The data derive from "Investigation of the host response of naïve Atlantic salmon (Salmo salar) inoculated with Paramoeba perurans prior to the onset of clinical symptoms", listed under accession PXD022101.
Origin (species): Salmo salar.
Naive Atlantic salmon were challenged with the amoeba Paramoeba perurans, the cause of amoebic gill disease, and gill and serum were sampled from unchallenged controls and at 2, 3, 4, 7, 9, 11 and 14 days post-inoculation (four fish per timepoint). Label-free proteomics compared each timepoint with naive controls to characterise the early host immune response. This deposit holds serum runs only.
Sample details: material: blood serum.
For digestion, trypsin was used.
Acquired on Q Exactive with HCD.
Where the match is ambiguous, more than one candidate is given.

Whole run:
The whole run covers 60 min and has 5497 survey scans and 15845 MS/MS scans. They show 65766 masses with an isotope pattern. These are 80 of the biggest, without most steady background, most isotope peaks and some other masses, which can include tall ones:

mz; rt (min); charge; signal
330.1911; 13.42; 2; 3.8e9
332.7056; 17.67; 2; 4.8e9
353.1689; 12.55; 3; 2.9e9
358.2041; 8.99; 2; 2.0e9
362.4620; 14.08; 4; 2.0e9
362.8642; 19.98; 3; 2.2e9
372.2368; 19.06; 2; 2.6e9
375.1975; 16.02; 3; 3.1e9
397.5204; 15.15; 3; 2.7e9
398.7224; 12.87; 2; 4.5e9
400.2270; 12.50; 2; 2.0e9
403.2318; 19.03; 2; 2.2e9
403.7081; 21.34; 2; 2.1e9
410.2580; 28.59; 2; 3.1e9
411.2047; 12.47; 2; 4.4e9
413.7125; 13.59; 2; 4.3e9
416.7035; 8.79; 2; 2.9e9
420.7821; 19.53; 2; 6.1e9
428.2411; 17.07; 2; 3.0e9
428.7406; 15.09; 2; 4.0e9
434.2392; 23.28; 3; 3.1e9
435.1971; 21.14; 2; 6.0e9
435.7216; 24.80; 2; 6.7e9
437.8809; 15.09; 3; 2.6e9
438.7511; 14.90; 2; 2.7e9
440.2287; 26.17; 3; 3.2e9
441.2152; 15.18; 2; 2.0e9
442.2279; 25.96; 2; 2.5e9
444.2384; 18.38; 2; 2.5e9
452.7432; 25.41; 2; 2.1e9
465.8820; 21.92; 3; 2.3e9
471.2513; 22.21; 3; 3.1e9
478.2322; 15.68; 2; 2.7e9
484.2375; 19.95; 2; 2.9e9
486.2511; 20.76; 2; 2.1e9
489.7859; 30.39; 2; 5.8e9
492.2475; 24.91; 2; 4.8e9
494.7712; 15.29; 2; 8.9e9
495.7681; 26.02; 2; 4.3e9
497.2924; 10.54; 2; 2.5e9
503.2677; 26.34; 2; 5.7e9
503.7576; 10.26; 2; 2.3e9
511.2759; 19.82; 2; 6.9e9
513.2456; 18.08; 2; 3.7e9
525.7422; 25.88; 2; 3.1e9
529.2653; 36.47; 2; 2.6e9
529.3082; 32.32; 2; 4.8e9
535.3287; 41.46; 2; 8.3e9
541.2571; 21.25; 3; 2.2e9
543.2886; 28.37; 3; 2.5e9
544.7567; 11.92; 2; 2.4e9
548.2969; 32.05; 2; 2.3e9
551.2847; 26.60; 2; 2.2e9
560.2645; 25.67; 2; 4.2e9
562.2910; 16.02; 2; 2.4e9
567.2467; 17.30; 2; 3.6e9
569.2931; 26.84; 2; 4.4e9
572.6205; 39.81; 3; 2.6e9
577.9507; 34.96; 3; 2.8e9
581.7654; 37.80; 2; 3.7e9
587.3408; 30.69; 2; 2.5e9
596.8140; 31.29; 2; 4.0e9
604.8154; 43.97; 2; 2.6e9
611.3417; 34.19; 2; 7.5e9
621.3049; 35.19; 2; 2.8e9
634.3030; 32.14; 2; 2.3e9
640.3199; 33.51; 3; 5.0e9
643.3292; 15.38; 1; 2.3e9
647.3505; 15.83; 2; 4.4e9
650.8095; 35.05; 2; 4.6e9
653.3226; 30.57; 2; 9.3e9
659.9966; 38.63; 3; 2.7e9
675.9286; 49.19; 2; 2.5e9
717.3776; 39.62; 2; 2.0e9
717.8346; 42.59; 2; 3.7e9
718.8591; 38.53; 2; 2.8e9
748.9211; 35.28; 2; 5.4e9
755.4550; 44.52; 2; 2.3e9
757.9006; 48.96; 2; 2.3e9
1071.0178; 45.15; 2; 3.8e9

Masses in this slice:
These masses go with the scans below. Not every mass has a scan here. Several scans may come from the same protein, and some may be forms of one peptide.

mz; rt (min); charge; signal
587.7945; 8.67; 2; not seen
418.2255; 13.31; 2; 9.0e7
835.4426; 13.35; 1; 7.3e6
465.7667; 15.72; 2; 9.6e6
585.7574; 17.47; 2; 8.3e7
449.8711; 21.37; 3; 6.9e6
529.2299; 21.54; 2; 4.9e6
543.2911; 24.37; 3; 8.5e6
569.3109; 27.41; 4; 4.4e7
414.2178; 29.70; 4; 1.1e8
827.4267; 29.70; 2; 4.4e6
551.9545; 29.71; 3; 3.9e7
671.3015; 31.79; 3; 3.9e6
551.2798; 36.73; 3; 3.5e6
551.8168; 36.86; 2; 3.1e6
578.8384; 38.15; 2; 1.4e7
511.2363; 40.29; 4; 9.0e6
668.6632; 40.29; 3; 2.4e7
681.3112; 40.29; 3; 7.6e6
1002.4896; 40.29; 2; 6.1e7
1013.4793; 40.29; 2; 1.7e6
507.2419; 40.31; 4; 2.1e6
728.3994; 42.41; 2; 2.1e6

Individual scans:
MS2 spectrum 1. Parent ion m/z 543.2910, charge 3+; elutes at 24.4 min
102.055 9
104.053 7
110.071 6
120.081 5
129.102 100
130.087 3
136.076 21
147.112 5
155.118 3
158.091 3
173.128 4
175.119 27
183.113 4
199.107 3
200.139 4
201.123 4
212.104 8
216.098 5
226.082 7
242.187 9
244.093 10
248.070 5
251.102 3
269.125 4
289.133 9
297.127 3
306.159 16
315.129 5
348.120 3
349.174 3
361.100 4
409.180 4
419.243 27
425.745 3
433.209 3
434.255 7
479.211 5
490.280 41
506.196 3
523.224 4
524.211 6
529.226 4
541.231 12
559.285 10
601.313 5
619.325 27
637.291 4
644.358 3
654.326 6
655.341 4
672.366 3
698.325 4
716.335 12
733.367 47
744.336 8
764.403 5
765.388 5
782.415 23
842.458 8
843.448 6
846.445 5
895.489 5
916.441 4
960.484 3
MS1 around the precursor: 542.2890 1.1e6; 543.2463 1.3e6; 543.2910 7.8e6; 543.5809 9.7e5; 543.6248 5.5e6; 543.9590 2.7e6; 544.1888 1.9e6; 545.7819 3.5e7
Assignments: 102.06 (Imm-E), 104.05 (Imm-M), 158.09 (y1-17), 175.12 (y1), 212.10 (PN internal), 216.10 (TN internal), 226.08 (NE-18 internal), 242.19 (b2), 244.09 (NE internal), 269.13 (PNG internal), 289.13 (y2-17), 306.16 (y2), 315.13 (NEA internal), 419.24 (y3), 490.28 (y4), 601.31 (y5-18), 619.33 (y5), 716.34 (y6-17), 733.37 (y6), 764.40 (b8-18), 765.39 (b8-17), 782.42 (b8), 846.45 (y7), 960.48 (y8)
Plausible peptides:
- IKPNGGTNINEALMR (prob. 95%)

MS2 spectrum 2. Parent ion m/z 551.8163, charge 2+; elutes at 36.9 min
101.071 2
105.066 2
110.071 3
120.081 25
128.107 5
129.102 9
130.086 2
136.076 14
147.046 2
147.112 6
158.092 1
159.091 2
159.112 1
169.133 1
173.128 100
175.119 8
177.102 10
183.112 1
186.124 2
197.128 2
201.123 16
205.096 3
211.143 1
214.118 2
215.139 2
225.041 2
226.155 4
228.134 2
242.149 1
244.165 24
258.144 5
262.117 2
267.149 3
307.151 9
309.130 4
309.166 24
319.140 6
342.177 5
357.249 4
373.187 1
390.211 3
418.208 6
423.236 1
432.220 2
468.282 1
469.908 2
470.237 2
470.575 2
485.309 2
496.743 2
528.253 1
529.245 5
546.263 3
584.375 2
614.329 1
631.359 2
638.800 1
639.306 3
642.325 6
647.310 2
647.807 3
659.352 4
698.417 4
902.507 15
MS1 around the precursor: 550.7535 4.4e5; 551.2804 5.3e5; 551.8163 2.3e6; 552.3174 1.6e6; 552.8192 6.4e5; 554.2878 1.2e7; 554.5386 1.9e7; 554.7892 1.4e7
Assignments: 101.07 (Imm-Q), 120.08 (Imm-F), 129.10 (y1-18), 130.09 (y1-17), 147.11 (y1), 173.13 (a2), 177.10 (GF-28 internal), 183.11 (b2-18), 186.12 (NV-28 internal), 201.12 (b2), 205.10 (GF internal), 211.14 (IP internal), 214.12 (NV internal), 226.16 (y2-18), 228.13 (VQ internal), 242.15 (QI internal), 244.17 (y2), 258.14 (b3), 262.12 (FN internal), 319.14 (GFN internal), 342.18 (NVQ internal), 357.25 (y3), 418.21 (GFNV internal), 432.22 (IGFN internal), 468.28 (y4-17), 485.31 (y4), 584.38 (y5), 698.42 (y6), 902.51 (y8)
Plausible peptides:
- SIGFNVQIPK (prob. 99%)

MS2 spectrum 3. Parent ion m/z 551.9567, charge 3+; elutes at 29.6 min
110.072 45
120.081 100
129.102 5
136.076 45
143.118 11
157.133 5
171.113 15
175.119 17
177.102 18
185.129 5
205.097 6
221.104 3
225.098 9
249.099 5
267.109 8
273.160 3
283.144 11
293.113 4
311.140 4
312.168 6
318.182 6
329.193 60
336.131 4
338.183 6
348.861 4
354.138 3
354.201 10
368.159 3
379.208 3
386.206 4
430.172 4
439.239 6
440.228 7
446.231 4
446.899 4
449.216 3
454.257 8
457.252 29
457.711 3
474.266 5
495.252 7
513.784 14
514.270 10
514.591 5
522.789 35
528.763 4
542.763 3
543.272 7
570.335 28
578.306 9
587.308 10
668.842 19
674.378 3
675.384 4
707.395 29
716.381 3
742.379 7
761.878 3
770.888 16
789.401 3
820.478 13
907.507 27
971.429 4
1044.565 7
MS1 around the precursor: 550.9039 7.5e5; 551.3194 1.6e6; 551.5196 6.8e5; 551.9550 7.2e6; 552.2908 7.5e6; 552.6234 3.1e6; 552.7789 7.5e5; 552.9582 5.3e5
Assignments: 110.07 (Imm-H), 120.08 (Imm-F), 136.08 (Imm-Y), 143.12 (a2), 171.11 (b2), 175.12 (y1), 177.10 (GF-28 internal), 205.10 (GF internal), 225.10 (HS internal), 249.10 (EH-18 internal), 267.11 (EH internal), 283.14 (FY-28 internal), 293.11 (YE internal), 311.14 (FY internal), 312.17 (y3-17), 318.18 (b3), 329.19 (y3), 336.13 (EHS-18 internal), 338.18 (HSL internal), 354.14 (EHS internal), 354.20 (y6^2), 368.16 (GFY internal), 379.21 (HLQ internal), 430.17 (YEH internal), 439.24 (y4-18), 440.23 (y4-17), 446.23 (y11^3), 454.26 (y8^2), 457.25 (y4), 495.25 (y12^3), 513.78 (y9-18^2), 514.27 (y9-17^2), 522.79 (y9^2), 542.76 (b9^2), 570.34 (y5), 578.31 (y10-18^2), 587.31 (y10^2), 668.84 (y11^2), 707.40 (y6), 742.38 (y12^2), 761.88 (y13-18^2), 770.89 (y13^2), 820.48 (y7), 907.51 (y8), 1044.57 (y9)
Plausible peptides:
- LGFYEHSLHLQPGR (prob. 99%)

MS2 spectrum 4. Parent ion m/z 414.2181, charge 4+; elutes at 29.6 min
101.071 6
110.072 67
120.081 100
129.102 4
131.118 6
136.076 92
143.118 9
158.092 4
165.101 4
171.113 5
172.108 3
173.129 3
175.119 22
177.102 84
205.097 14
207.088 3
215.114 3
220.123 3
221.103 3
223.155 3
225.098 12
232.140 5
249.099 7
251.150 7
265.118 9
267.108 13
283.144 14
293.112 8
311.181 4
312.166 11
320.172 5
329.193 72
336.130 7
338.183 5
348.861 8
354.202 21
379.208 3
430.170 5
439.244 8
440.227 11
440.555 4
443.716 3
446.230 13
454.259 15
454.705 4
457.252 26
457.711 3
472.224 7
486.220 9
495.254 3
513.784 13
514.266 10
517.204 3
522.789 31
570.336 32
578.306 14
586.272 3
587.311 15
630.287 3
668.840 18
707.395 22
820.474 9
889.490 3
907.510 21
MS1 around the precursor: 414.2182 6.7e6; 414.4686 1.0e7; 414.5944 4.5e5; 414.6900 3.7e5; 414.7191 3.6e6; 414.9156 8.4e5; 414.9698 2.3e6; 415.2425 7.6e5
The same neutral mass as scan 3, at another charge and at about the same time. Shared peaks include scan 3's y7, y8, y8^2, y9^2, y10^2, y11^2, y11^3 and y12^3.
Assignments: 101.07 (Imm-Q), 110.07 (Imm-H), 120.08 (Imm-F), 136.08 (Imm-Y), 143.12 (a2), 158.09 (y1-17), 165.10 (y3^2), 171.11 (b2), 175.12 (y1), 177.10 (GF-28 internal), 205.10 (GF internal), 207.09 (HS-18 internal), 215.11 (y2-17), 223.16 (LH-28 internal), 225.10 (HS internal), 232.14 (y2), 249.10 (EH-18 internal), 251.15 (LH internal), 265.12 (YE-28 internal), 267.11 (EH internal), 293.11 (YE internal), 311.18 (y3-18), 312.17 (y3-17), 320.17 (HSL-18 internal), 329.19 (y3), 338.18 (HSL internal), 348.86 (y9^3), 354.20 (y6^2), 379.21 (HLQ internal), 430.17 (YEH internal), 439.24 (y4-18), 440.23 (y4-17), 446.23 (y11^3), 454.26 (y8^2), 457.25 (y4), 495.25 (y12^3), 513.78 (y9-18^2), 517.20 (YEHS internal), 522.79 (y9^2), 570.34 (y5), 578.31 (y10-18^2), 587.31 (y10^2), 668.84 (y11^2), 707.40 (y6), 820.47 (y7), 907.51 (y8)
Plausible peptides:
- LGFYEHSLHLQPGR (prob. 99%)

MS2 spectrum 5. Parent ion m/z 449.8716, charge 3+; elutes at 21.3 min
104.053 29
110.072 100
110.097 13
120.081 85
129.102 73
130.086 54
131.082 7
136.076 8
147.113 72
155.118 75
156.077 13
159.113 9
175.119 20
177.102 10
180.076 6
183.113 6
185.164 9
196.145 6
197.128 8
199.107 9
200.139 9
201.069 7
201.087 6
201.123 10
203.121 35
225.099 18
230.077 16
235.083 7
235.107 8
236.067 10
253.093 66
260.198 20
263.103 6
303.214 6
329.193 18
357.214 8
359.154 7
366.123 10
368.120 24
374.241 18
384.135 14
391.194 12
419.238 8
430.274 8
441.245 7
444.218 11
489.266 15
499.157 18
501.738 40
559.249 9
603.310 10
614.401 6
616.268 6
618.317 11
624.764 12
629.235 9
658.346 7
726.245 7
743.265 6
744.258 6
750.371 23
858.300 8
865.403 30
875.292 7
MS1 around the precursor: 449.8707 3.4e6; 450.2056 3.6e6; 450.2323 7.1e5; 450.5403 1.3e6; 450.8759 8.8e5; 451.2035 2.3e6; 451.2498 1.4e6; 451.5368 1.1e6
Assignments: 104.05 (Imm-M), 110.07 (Imm-H), 120.08 (Imm-F), 129.10 (y1-18), 130.09 (y1-17), 147.11 (y1), 203.12 (a2), 225.10 (DH-28 internal), 230.08 (ND internal), 235.11 (DF-28 internal), 253.09 (DH internal), 260.20 (y2), 263.10 (DF internal), 357.21 (y3-17), 368.12 (DHD internal), 374.24 (y3), 384.14 (MDH internal), 489.27 (y4), 499.16 (MDHD internal), 501.74 (y8^2), 559.25 (y9^2), 603.31 (y5), 616.27 (y10-17^2), 624.76 (y10^2), 750.37 (y6), 865.40 (y7)
Plausible peptides:
- VMDHDFNDNLK (prob. 99%)

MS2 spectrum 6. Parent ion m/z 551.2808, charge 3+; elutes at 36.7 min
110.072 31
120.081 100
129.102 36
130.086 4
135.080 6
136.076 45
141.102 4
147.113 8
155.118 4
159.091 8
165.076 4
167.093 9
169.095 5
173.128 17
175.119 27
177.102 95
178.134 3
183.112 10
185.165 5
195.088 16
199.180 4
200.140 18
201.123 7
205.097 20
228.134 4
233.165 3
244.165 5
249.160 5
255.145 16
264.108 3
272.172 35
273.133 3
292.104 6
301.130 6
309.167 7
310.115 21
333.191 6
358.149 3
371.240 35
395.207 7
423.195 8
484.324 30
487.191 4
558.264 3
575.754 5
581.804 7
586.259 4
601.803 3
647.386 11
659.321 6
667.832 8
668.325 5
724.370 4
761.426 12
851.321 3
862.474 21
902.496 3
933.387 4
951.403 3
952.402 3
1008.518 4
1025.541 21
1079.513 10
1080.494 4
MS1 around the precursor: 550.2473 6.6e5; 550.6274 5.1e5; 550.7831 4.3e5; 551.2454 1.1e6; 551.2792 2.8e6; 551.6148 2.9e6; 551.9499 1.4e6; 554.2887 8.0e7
Assignments: 110.07 (Imm-H), 120.08 (Imm-F), 136.08 (Imm-Y), 167.09 (GH-28 internal), 175.12 (y1), 177.10 (a2), 195.09 (GH internal), 205.10 (b2), 255.15 (y2-17), 272.17 (y2), 273.13 (HY-28 internal), 301.13 (HY internal), 310.12 (DGH internal), 358.15 (GHY internal), 371.24 (y3), 484.32 (y4), 575.75 (b10-18^2), 581.80 (y9^2), 601.80 (y10-17^2), 647.39 (y5), 659.32 (y11-17^2), 667.83 (y11^2), 724.37 (y12^2), 761.43 (y6), 862.47 (y7), 1008.52 (y8-17), 1025.54 (y8)
Plausible peptides:
- GFIDGHYTNYIVPR (prob. 50%)
- GFIDGHYTNYLVPR (prob. 50%)
Leucine and isoleucine cannot be told apart here.

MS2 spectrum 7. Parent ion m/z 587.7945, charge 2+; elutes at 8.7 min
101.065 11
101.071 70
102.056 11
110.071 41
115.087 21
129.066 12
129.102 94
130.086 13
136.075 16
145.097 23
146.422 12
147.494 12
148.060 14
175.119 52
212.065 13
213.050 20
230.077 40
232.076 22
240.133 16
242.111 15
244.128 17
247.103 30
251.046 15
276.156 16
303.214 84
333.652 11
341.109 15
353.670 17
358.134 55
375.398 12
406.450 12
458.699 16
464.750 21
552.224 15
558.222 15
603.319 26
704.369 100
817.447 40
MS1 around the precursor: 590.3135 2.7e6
Assignments: 101.07 (Imm-Q), 175.12 (y1), 212.07 (b2-18), 213.05 (b2-17), 230.08 (b2), 244.13 (DK internal), 303.21 (y2), 341.11 (b3-17), 358.13 (b3), 464.75 (y8-17^2), 603.32 (y5), 704.37 (y6), 817.45 (y7)
Plausible peptides:
- DNQITANDKR (prob. 99%)

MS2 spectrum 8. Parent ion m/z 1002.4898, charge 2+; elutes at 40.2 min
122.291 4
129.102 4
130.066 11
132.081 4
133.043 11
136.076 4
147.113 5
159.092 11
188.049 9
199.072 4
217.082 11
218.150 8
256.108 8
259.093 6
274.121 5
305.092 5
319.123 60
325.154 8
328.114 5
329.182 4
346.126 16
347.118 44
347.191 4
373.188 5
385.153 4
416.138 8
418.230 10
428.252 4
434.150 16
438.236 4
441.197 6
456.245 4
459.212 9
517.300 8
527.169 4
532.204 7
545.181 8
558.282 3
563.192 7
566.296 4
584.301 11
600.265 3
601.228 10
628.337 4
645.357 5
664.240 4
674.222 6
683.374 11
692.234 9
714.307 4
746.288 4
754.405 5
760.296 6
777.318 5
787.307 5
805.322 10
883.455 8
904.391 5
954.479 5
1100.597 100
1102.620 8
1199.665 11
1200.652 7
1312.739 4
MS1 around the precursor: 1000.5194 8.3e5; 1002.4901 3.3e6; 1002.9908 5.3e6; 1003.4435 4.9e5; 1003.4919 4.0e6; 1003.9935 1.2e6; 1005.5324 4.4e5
Assignments: 129.10 (y1-18), 133.04 (a1), 147.11 (y1), 159.09 (Imm-W), 199.07 (SE-18 internal), 217.08 (SE internal), 218.15 (y2), 256.11 (WS-18 internal), 259.09 (EE internal), 274.12 (WS internal), 319.12 (a2), 328.11 (SEE-18 internal), 329.18 (y3-18), 346.13 (SEE internal), 347.12 (b2), 347.19 (y3), 416.14 (b3-18), 418.23 (y4), 434.15 (b3), 456.25 (PGSTI internal), 459.21 (SEEL internal), 517.30 (y5), 532.20 (WSEE internal), 545.18 (b4-18), 563.19 (b4), 584.30 (PGSTIQ internal), 645.36 (y6), 664.24 (a5), 674.22 (b5-18), 692.23 (b5), 787.31 (b6-18), 805.32 (b6), 904.39 (b7), 1100.60 (y11), 1199.67 (y12), 1312.74 (y13)
Plausible peptides:
- C[+57.0215]WSEELVPGSTIQVAEAK (prob. 99%)

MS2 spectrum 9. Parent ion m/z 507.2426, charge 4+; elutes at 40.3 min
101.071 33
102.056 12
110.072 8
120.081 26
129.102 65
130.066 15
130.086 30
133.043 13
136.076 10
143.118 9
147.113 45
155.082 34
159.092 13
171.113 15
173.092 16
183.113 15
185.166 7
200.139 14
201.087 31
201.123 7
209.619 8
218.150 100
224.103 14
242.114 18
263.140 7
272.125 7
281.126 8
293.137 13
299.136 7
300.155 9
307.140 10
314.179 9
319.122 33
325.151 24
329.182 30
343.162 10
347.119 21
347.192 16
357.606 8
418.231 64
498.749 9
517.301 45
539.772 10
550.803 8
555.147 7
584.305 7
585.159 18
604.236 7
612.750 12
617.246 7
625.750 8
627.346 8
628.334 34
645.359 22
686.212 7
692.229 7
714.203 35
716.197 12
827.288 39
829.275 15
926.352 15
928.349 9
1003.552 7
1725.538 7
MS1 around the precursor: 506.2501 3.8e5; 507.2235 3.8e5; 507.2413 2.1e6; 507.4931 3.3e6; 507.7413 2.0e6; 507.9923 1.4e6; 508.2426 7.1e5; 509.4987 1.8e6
Compared with scan 8, this peptide measures about 21.98 Da heavier. Recurring here: scan 8's b2, y1, y2, y3, y4, y5 and y6.
Assignments: 101.07 (Imm-Q), 102.06 (Imm-E), 129.10 (y1-18), 130.09 (y1-17), 133.04 (a1), 143.12 (VA-28 internal), 147.11 (y1), 155.08 (PG internal), 159.09 (Imm-W), 171.11 (VA internal), 173.09 (AE-28 internal), 200.14 (y2-18), 201.09 (AE internal), 201.12 (y2-17), 209.62 (y4^2), 218.15 (y2), 224.10 (PGS-18 internal), 242.11 (PGS internal), 272.13 (AEA internal), 300.16 (VAE internal), 314.18 (y6-18^2), 319.12 (a2), 329.18 (y3-18), 343.16 (PGST internal), 347.12 (b2), 347.19 (y3), 418.23 (y4), 517.30 (y5), 550.80 (y11^2), 584.31 (PGSTIQ internal), 627.35 (y6-18), 628.33 (y6-17), 645.36 (y6), 1003.55 (y10)
Plausible peptides:
- C[+57.0215]WSEELVPGSTIQVAEAK plus a sodium ion in place of a proton (+21.982 Da), site not determined (prob. 90%)

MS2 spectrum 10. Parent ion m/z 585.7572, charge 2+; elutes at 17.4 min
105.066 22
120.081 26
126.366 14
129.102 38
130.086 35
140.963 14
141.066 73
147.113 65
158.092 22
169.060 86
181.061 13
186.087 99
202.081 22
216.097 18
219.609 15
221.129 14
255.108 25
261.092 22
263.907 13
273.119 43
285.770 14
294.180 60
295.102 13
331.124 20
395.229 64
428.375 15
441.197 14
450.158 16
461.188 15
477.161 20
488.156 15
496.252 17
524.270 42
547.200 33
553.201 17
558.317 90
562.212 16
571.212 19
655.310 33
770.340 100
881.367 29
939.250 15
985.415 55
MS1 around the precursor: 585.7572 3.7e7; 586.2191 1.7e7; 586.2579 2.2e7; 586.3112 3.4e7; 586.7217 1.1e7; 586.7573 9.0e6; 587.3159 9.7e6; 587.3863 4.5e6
Assignments: 120.08 (Imm-F), 129.10 (y1-18), 130.09 (y1-17), 147.11 (y1), 158.09 (a2), 169.06 (b2-17), 186.09 (b2), 202.08 (NS internal), 216.10 (SQ internal), 255.11 (b3-18), 261.09 (ME internal), 273.12 (b3), 294.18 (y2), 331.12 (SQD internal), 395.23 (y3), 477.16 (DMET internal), 524.27 (y4), 655.31 (y5), 770.34 (y6), 881.37 (y7-17)
Plausible peptides:
- ANSQDMETFK (prob. 99%)

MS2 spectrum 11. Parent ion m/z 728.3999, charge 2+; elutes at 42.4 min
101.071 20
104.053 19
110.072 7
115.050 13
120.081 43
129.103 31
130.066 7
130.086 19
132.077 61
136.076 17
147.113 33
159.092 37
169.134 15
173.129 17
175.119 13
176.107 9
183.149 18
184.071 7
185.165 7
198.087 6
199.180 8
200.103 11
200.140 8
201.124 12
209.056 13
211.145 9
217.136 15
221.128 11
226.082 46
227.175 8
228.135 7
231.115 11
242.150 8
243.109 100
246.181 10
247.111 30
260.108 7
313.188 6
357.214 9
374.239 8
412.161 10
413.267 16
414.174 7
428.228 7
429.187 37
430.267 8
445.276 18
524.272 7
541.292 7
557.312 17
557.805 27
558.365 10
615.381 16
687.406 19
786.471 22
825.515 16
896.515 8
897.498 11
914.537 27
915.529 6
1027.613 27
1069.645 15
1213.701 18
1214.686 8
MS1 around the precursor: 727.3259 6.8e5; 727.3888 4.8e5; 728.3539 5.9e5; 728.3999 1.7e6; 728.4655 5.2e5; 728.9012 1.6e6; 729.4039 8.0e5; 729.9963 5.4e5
Assignments: 101.07 (Imm-Q), 129.10 (y1-18), 130.09 (y1-17), 147.11 (y1), 159.09 (Imm-W), 200.10 (AQ internal), 200.14 (QV-28 internal), 226.08 (b2-17), 228.14 (QV internal), 242.15 (LQ internal), 243.11 (b2), 246.18 (y2), 313.19 (LAQ internal), 357.21 (y3-17), 374.24 (y3), 412.16 (b3-17), 428.23 (QWL internal), 429.19 (b3), 445.28 (y4), 558.37 (y5), 687.41 (y6), 786.47 (y7), 896.52 (y8-18), 897.50 (y8-17), 914.54 (y8), 1027.61 (y9), 1213.70 (y10)
Plausible peptides:
- NQWLQVELAQVK (prob. 99%)

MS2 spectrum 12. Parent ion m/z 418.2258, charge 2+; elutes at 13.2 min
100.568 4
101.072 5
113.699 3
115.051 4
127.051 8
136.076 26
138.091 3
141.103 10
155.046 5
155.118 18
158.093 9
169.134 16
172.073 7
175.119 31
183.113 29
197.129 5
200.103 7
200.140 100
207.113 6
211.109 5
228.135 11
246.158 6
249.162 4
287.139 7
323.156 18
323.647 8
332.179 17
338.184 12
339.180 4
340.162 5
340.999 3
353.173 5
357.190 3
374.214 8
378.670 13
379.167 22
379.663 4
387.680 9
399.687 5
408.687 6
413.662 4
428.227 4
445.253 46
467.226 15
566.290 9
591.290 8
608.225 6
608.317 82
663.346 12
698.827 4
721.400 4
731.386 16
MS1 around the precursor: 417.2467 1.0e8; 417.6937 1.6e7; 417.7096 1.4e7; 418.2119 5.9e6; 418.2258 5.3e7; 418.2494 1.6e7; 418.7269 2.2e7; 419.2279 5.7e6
Assignments: 101.07 (Imm-Q), 136.08 (Imm-Y), 158.09 (y1-17), 175.12 (y1), 200.10 (AQ internal), 200.14 (a2), 211.11 (b2-17), 228.14 (b2), 246.16 (y2), 357.19 (y3-17), 374.21 (y3), 428.23 (y4-17), 445.25 (y4), 591.29 (y5-17), 608.32 (y5), 721.40 (y6)
Plausible peptides:
- NLYAQAR (prob. 99%)

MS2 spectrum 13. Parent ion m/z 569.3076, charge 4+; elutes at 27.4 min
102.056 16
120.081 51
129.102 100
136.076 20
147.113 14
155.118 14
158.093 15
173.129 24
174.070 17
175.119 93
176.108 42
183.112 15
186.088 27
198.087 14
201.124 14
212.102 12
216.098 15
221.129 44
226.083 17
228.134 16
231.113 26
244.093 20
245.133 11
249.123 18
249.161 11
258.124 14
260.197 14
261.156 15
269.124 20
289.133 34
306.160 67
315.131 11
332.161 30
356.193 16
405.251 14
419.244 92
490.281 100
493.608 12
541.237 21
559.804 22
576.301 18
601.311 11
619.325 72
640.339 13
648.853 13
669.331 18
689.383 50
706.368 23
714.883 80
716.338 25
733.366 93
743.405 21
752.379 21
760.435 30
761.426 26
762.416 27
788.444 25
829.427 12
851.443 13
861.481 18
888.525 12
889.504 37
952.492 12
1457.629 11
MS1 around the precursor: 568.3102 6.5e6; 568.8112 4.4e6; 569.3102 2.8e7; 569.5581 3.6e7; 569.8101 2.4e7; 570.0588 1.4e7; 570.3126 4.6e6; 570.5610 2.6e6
Compared with scan 1, this peptide measures about 646.35 Da heavier. The peaks in common include that scan's y1, y2, y3, y4, y5 and y6. Moved by the same mass: scan 1's b2 to 888.53 (b7 here).
Assignments: 102.06 (Imm-E), 136.08 (Imm-Y), 158.09 (y1-17), 175.12 (y1), 198.09 (TN-18 internal), 212.10 (PN internal), 216.10 (TN internal), 226.08 (NE-18 internal), 228.13 (NI internal), 244.09 (NE internal), 245.13 (LM internal), 269.12 (PNG internal), 289.13 (y2-17), 306.16 (y2), 315.13 (NEA internal), 356.19 (IQN internal), 405.25 (b3), 419.24 (y3), 490.28 (y4), 541.24 (PNGGTN internal), 601.31 (y5-18), 619.33 (y5), 648.85 (b12-18^2), 706.37 (b13-17^2), 714.88 (b13^2), 716.34 (y6-17), 733.37 (y6), 743.41 (b6-17), 760.44 (b6), 762.42 (b14-18^2), 829.43 (y7-17), 888.53 (b7)
Plausible peptides:
- KYIQNIKPNGGTNINEALMR (prob. 99%)

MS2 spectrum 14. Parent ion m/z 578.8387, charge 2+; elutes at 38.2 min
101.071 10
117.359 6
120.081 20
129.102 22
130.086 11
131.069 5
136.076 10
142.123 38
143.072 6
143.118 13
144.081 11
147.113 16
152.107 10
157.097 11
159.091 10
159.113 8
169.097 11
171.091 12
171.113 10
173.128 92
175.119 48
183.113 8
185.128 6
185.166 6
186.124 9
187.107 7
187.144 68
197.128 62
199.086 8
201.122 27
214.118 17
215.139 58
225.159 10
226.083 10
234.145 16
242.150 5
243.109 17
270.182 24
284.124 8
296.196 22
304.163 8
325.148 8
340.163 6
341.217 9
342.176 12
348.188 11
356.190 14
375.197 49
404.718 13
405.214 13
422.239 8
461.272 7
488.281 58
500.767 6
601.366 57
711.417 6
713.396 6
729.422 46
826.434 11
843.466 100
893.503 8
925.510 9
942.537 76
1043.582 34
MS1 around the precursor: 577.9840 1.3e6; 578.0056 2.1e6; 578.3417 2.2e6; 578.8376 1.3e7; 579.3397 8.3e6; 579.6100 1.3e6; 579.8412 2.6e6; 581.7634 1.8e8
Assignments: 101.07 (Imm-Q), 173.13 (TV-28 internal), 175.12 (y1), 183.11 (TV-18 internal), 185.13 (LA internal), 186.12 (VN-28 internal), 187.14 (a2), 197.13 (b2-18), 201.12 (TV internal), 214.12 (VN internal), 215.14 (b2), 242.15 (QL internal), 243.11 (NQ internal), 296.20 (b3-18), 304.16 (y2), 342.18 (VNQ internal), 356.19 (NQL internal), 375.20 (y3), 422.24 (y7^2), 488.28 (y4), 601.37 (y5), 711.42 (y6-18), 729.42 (y6), 826.43 (y7-17), 843.47 (y7), 925.51 (y8-17), 942.54 (y8), 1043.58 (y9)
Plausible peptides:
- ITVNQLLAER (prob. 99%)

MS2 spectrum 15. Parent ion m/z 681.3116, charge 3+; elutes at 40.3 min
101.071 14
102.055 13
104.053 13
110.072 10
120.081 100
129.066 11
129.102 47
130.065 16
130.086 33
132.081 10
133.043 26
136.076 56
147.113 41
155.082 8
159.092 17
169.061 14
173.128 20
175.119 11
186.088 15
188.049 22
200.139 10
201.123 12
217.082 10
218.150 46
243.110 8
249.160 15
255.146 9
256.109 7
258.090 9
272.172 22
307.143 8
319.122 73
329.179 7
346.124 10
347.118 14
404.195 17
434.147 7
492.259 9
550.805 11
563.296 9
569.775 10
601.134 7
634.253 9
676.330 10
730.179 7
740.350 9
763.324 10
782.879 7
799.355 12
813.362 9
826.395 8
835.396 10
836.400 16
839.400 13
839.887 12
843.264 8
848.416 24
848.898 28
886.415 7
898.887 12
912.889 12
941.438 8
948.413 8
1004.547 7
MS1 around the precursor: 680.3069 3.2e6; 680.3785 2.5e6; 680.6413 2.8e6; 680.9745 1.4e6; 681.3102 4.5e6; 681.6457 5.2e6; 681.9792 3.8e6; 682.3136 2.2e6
Against scan 8, this peptide measures about 37.95 Da heavier. Shared peaks include scan 8's b2, b3, y1 and y2. Moved by the same mass: that scan's b4 to 601.13, b5 to 730.18, b6 to 843.26.
Assignments: 101.07 (Imm-Q), 102.06 (Imm-E), 129.10 (y1-18), 130.09 (y1-17), 133.04 (a1), 147.11 (y1), 159.09 (Imm-W), 200.14 (y2-18), 201.12 (y2-17), 218.15 (y2), 319.12 (a2), 329.18 (y3-18), 347.12 (b2), 434.15 (b3), 550.81 (y11^2), 601.13 (b4), 730.18 (b5), 839.40 (y16-18^2), 839.89 (y16-17^2), 843.26 (b6), 848.42 (y16^2), 941.44 (y17^2)
Plausible peptides:
- C[+57.0215]WSEELVPGSTIQVAEAK with a calcium ion in place of two protons (+37.947 Da) (unlocalised) (prob. 90%)

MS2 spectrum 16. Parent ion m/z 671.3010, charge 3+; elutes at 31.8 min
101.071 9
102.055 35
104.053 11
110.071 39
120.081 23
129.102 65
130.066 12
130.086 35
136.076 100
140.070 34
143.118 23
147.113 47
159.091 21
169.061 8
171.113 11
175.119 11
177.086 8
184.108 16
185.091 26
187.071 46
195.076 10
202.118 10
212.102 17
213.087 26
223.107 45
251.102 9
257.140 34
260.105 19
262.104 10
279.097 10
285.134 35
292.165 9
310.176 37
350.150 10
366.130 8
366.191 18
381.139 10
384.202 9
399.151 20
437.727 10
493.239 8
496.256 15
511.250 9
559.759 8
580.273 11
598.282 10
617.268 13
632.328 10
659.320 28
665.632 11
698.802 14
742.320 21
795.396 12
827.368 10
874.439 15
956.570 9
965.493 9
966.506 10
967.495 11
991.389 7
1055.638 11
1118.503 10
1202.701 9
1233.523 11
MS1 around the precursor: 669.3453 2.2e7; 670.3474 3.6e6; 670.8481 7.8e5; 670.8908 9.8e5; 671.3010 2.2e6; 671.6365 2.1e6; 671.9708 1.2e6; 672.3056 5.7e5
Assignments: 101.07 (a1), 102.06 (Imm-E), 129.10 (y1-18), 130.09 (y1-17), 136.08 (Imm-Y), 143.12 (GL-28 internal), 147.11 (y1), 159.09 (Imm-W), 169.06 (EG-18 internal), 171.11 (GL internal), 187.07 (EG internal), 202.12 (a2), 212.10 (b2-18), 213.09 (b2-17), 223.11 (SY-28 internal), 251.10 (SY internal), 279.10 (YD internal), 292.17 (y2-18), 310.18 (y2), 350.15 (YW internal), 366.13 (SYD internal), 399.15 (b4-17), 437.73 (y6^2), 493.24 (y7-18^2), 496.26 (y3), 511.25 (b5-18), 559.76 (y8^2), 598.28 (b6-18), 617.27 (y9^2), 659.32 (y4), 665.63 (prec-17^3), 698.80 (y10^2), 742.32 (y11^2), 827.37 (y13^2), 874.44 (y6), 991.39 (b9-18), 1118.50 (y8), 1233.52 (y9)
Plausible peptides:
- QTEGLSYDDESKYWYK (prob. 99%)

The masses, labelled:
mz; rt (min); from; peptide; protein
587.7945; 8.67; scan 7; DNQITANDKR; ferroxidase (A0A1S3NXF1)
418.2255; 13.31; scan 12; NLYAQAR; Inter-alpha-trypsin inhibitor heavy chain H2 (A0A1S3N022)
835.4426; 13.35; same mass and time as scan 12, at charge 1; NLYAQAR; Inter-alpha-trypsin inhibitor heavy chain H2 (A0A1S3N022)
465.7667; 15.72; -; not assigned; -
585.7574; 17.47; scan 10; ANSQDMETFK; Inter-alpha-trypsin inhibitor heavy chain H2 (A0A1S3N022)
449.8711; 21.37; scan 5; VMDHDFNDNLK; ferroxidase (A0A1S3NXF1)
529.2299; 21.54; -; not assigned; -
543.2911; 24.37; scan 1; IKPNGGTNINEALMR; Inter-alpha-trypsin inhibitor heavy chain H2 (A0A1S3N022)
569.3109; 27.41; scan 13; KYIQNIKPNGGTNINEALMR; Inter-alpha-trypsin inhibitor heavy chain H2 (A0A1S3N022)
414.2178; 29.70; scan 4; LGFYEHSLHLQPGR; Inter-alpha-trypsin inhibitor heavy chain H2 (A0A1S3N022)
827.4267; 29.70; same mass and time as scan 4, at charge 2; LGFYEHSLHLQPGR; Inter-alpha-trypsin inhibitor heavy chain H2 (A0A1S3N022)
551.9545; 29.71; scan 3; LGFYEHSLHLQPGR; Inter-alpha-trypsin inhibitor heavy chain H2 (A0A1S3N022)
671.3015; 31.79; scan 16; QTEGLSYDDESKYWYK; ferroxidase (A0A1S3NXF1)
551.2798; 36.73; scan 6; GFIDGHYTNYIVPR (I or L uncertain); Inter-alpha-trypsin inhibitor heavy chain H2 (A0A1S3N022)
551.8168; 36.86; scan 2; SIGFNVQIPK; Inter-alpha-trypsin inhibitor heavy chain H2 (A0A1S3N022)
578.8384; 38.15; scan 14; ITVNQLLAER; Inter-alpha-trypsin inhibitor heavy chain H2 (A0A1S3N022)
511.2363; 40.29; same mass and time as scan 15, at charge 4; C[+57.0215]WSEELVPGSTIQVAEAK + a calcium ion in place of two protons (+37.947 Da) (site open); Inter-alpha-trypsin inhibitor heavy chain H2 (A0A1S3N022)
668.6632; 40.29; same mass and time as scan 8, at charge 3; C[+57.0215]WSEELVPGSTIQVAEAK; Inter-alpha-trypsin inhibitor heavy chain H2 (A0A1S3N022)
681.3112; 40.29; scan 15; C[+57.0215]WSEELVPGSTIQVAEAK plus a calcium ion in place of two protons (+37.947 Da), site not determined; Inter-alpha-trypsin inhibitor heavy chain H2 (A0A1S3N022)
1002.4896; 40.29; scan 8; C[+57.0215]WSEELVPGSTIQVAEAK; Inter-alpha-trypsin inhibitor heavy chain H2 (A0A1S3N022)
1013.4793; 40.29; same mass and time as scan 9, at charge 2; C[+57.0215]WSEELVPGSTIQVAEAK + a sodium ion in place of a proton (+21.982 Da) (site open); Inter-alpha-trypsin inhibitor heavy chain H2 (A0A1S3N022)
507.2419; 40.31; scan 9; C[+57.0215]WSEELVPGSTIQVAEAK + a sodium ion in place of a proton (+21.982 Da) (site open); Inter-alpha-trypsin inhibitor heavy chain H2 (A0A1S3N022)
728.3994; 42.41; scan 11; NQWLQVELAQVK; ferroxidase (A0A1S3NXF1)

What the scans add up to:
- Scans 1, 2, 3, 4, 6, 8, 9, 10, 12, 13, 14 and 15: 9 peptides of Inter-alpha-trypsin inhibitor heavy chain H2 (LOC106576198, A0A1S3N022). These scans cover residues 94-103, 131-137, 148-157, 182-195, 348-385, 578-587 and 917-930 of its 939 residues.
- Scans 5, 7, 11 and 16: 4 peptides of ferroxidase (f5, A0A1S3NXF1). These scans cover residues 1503-1518, 1620-1630, 1746-1755 and 1940-1951 of its 2044 residues.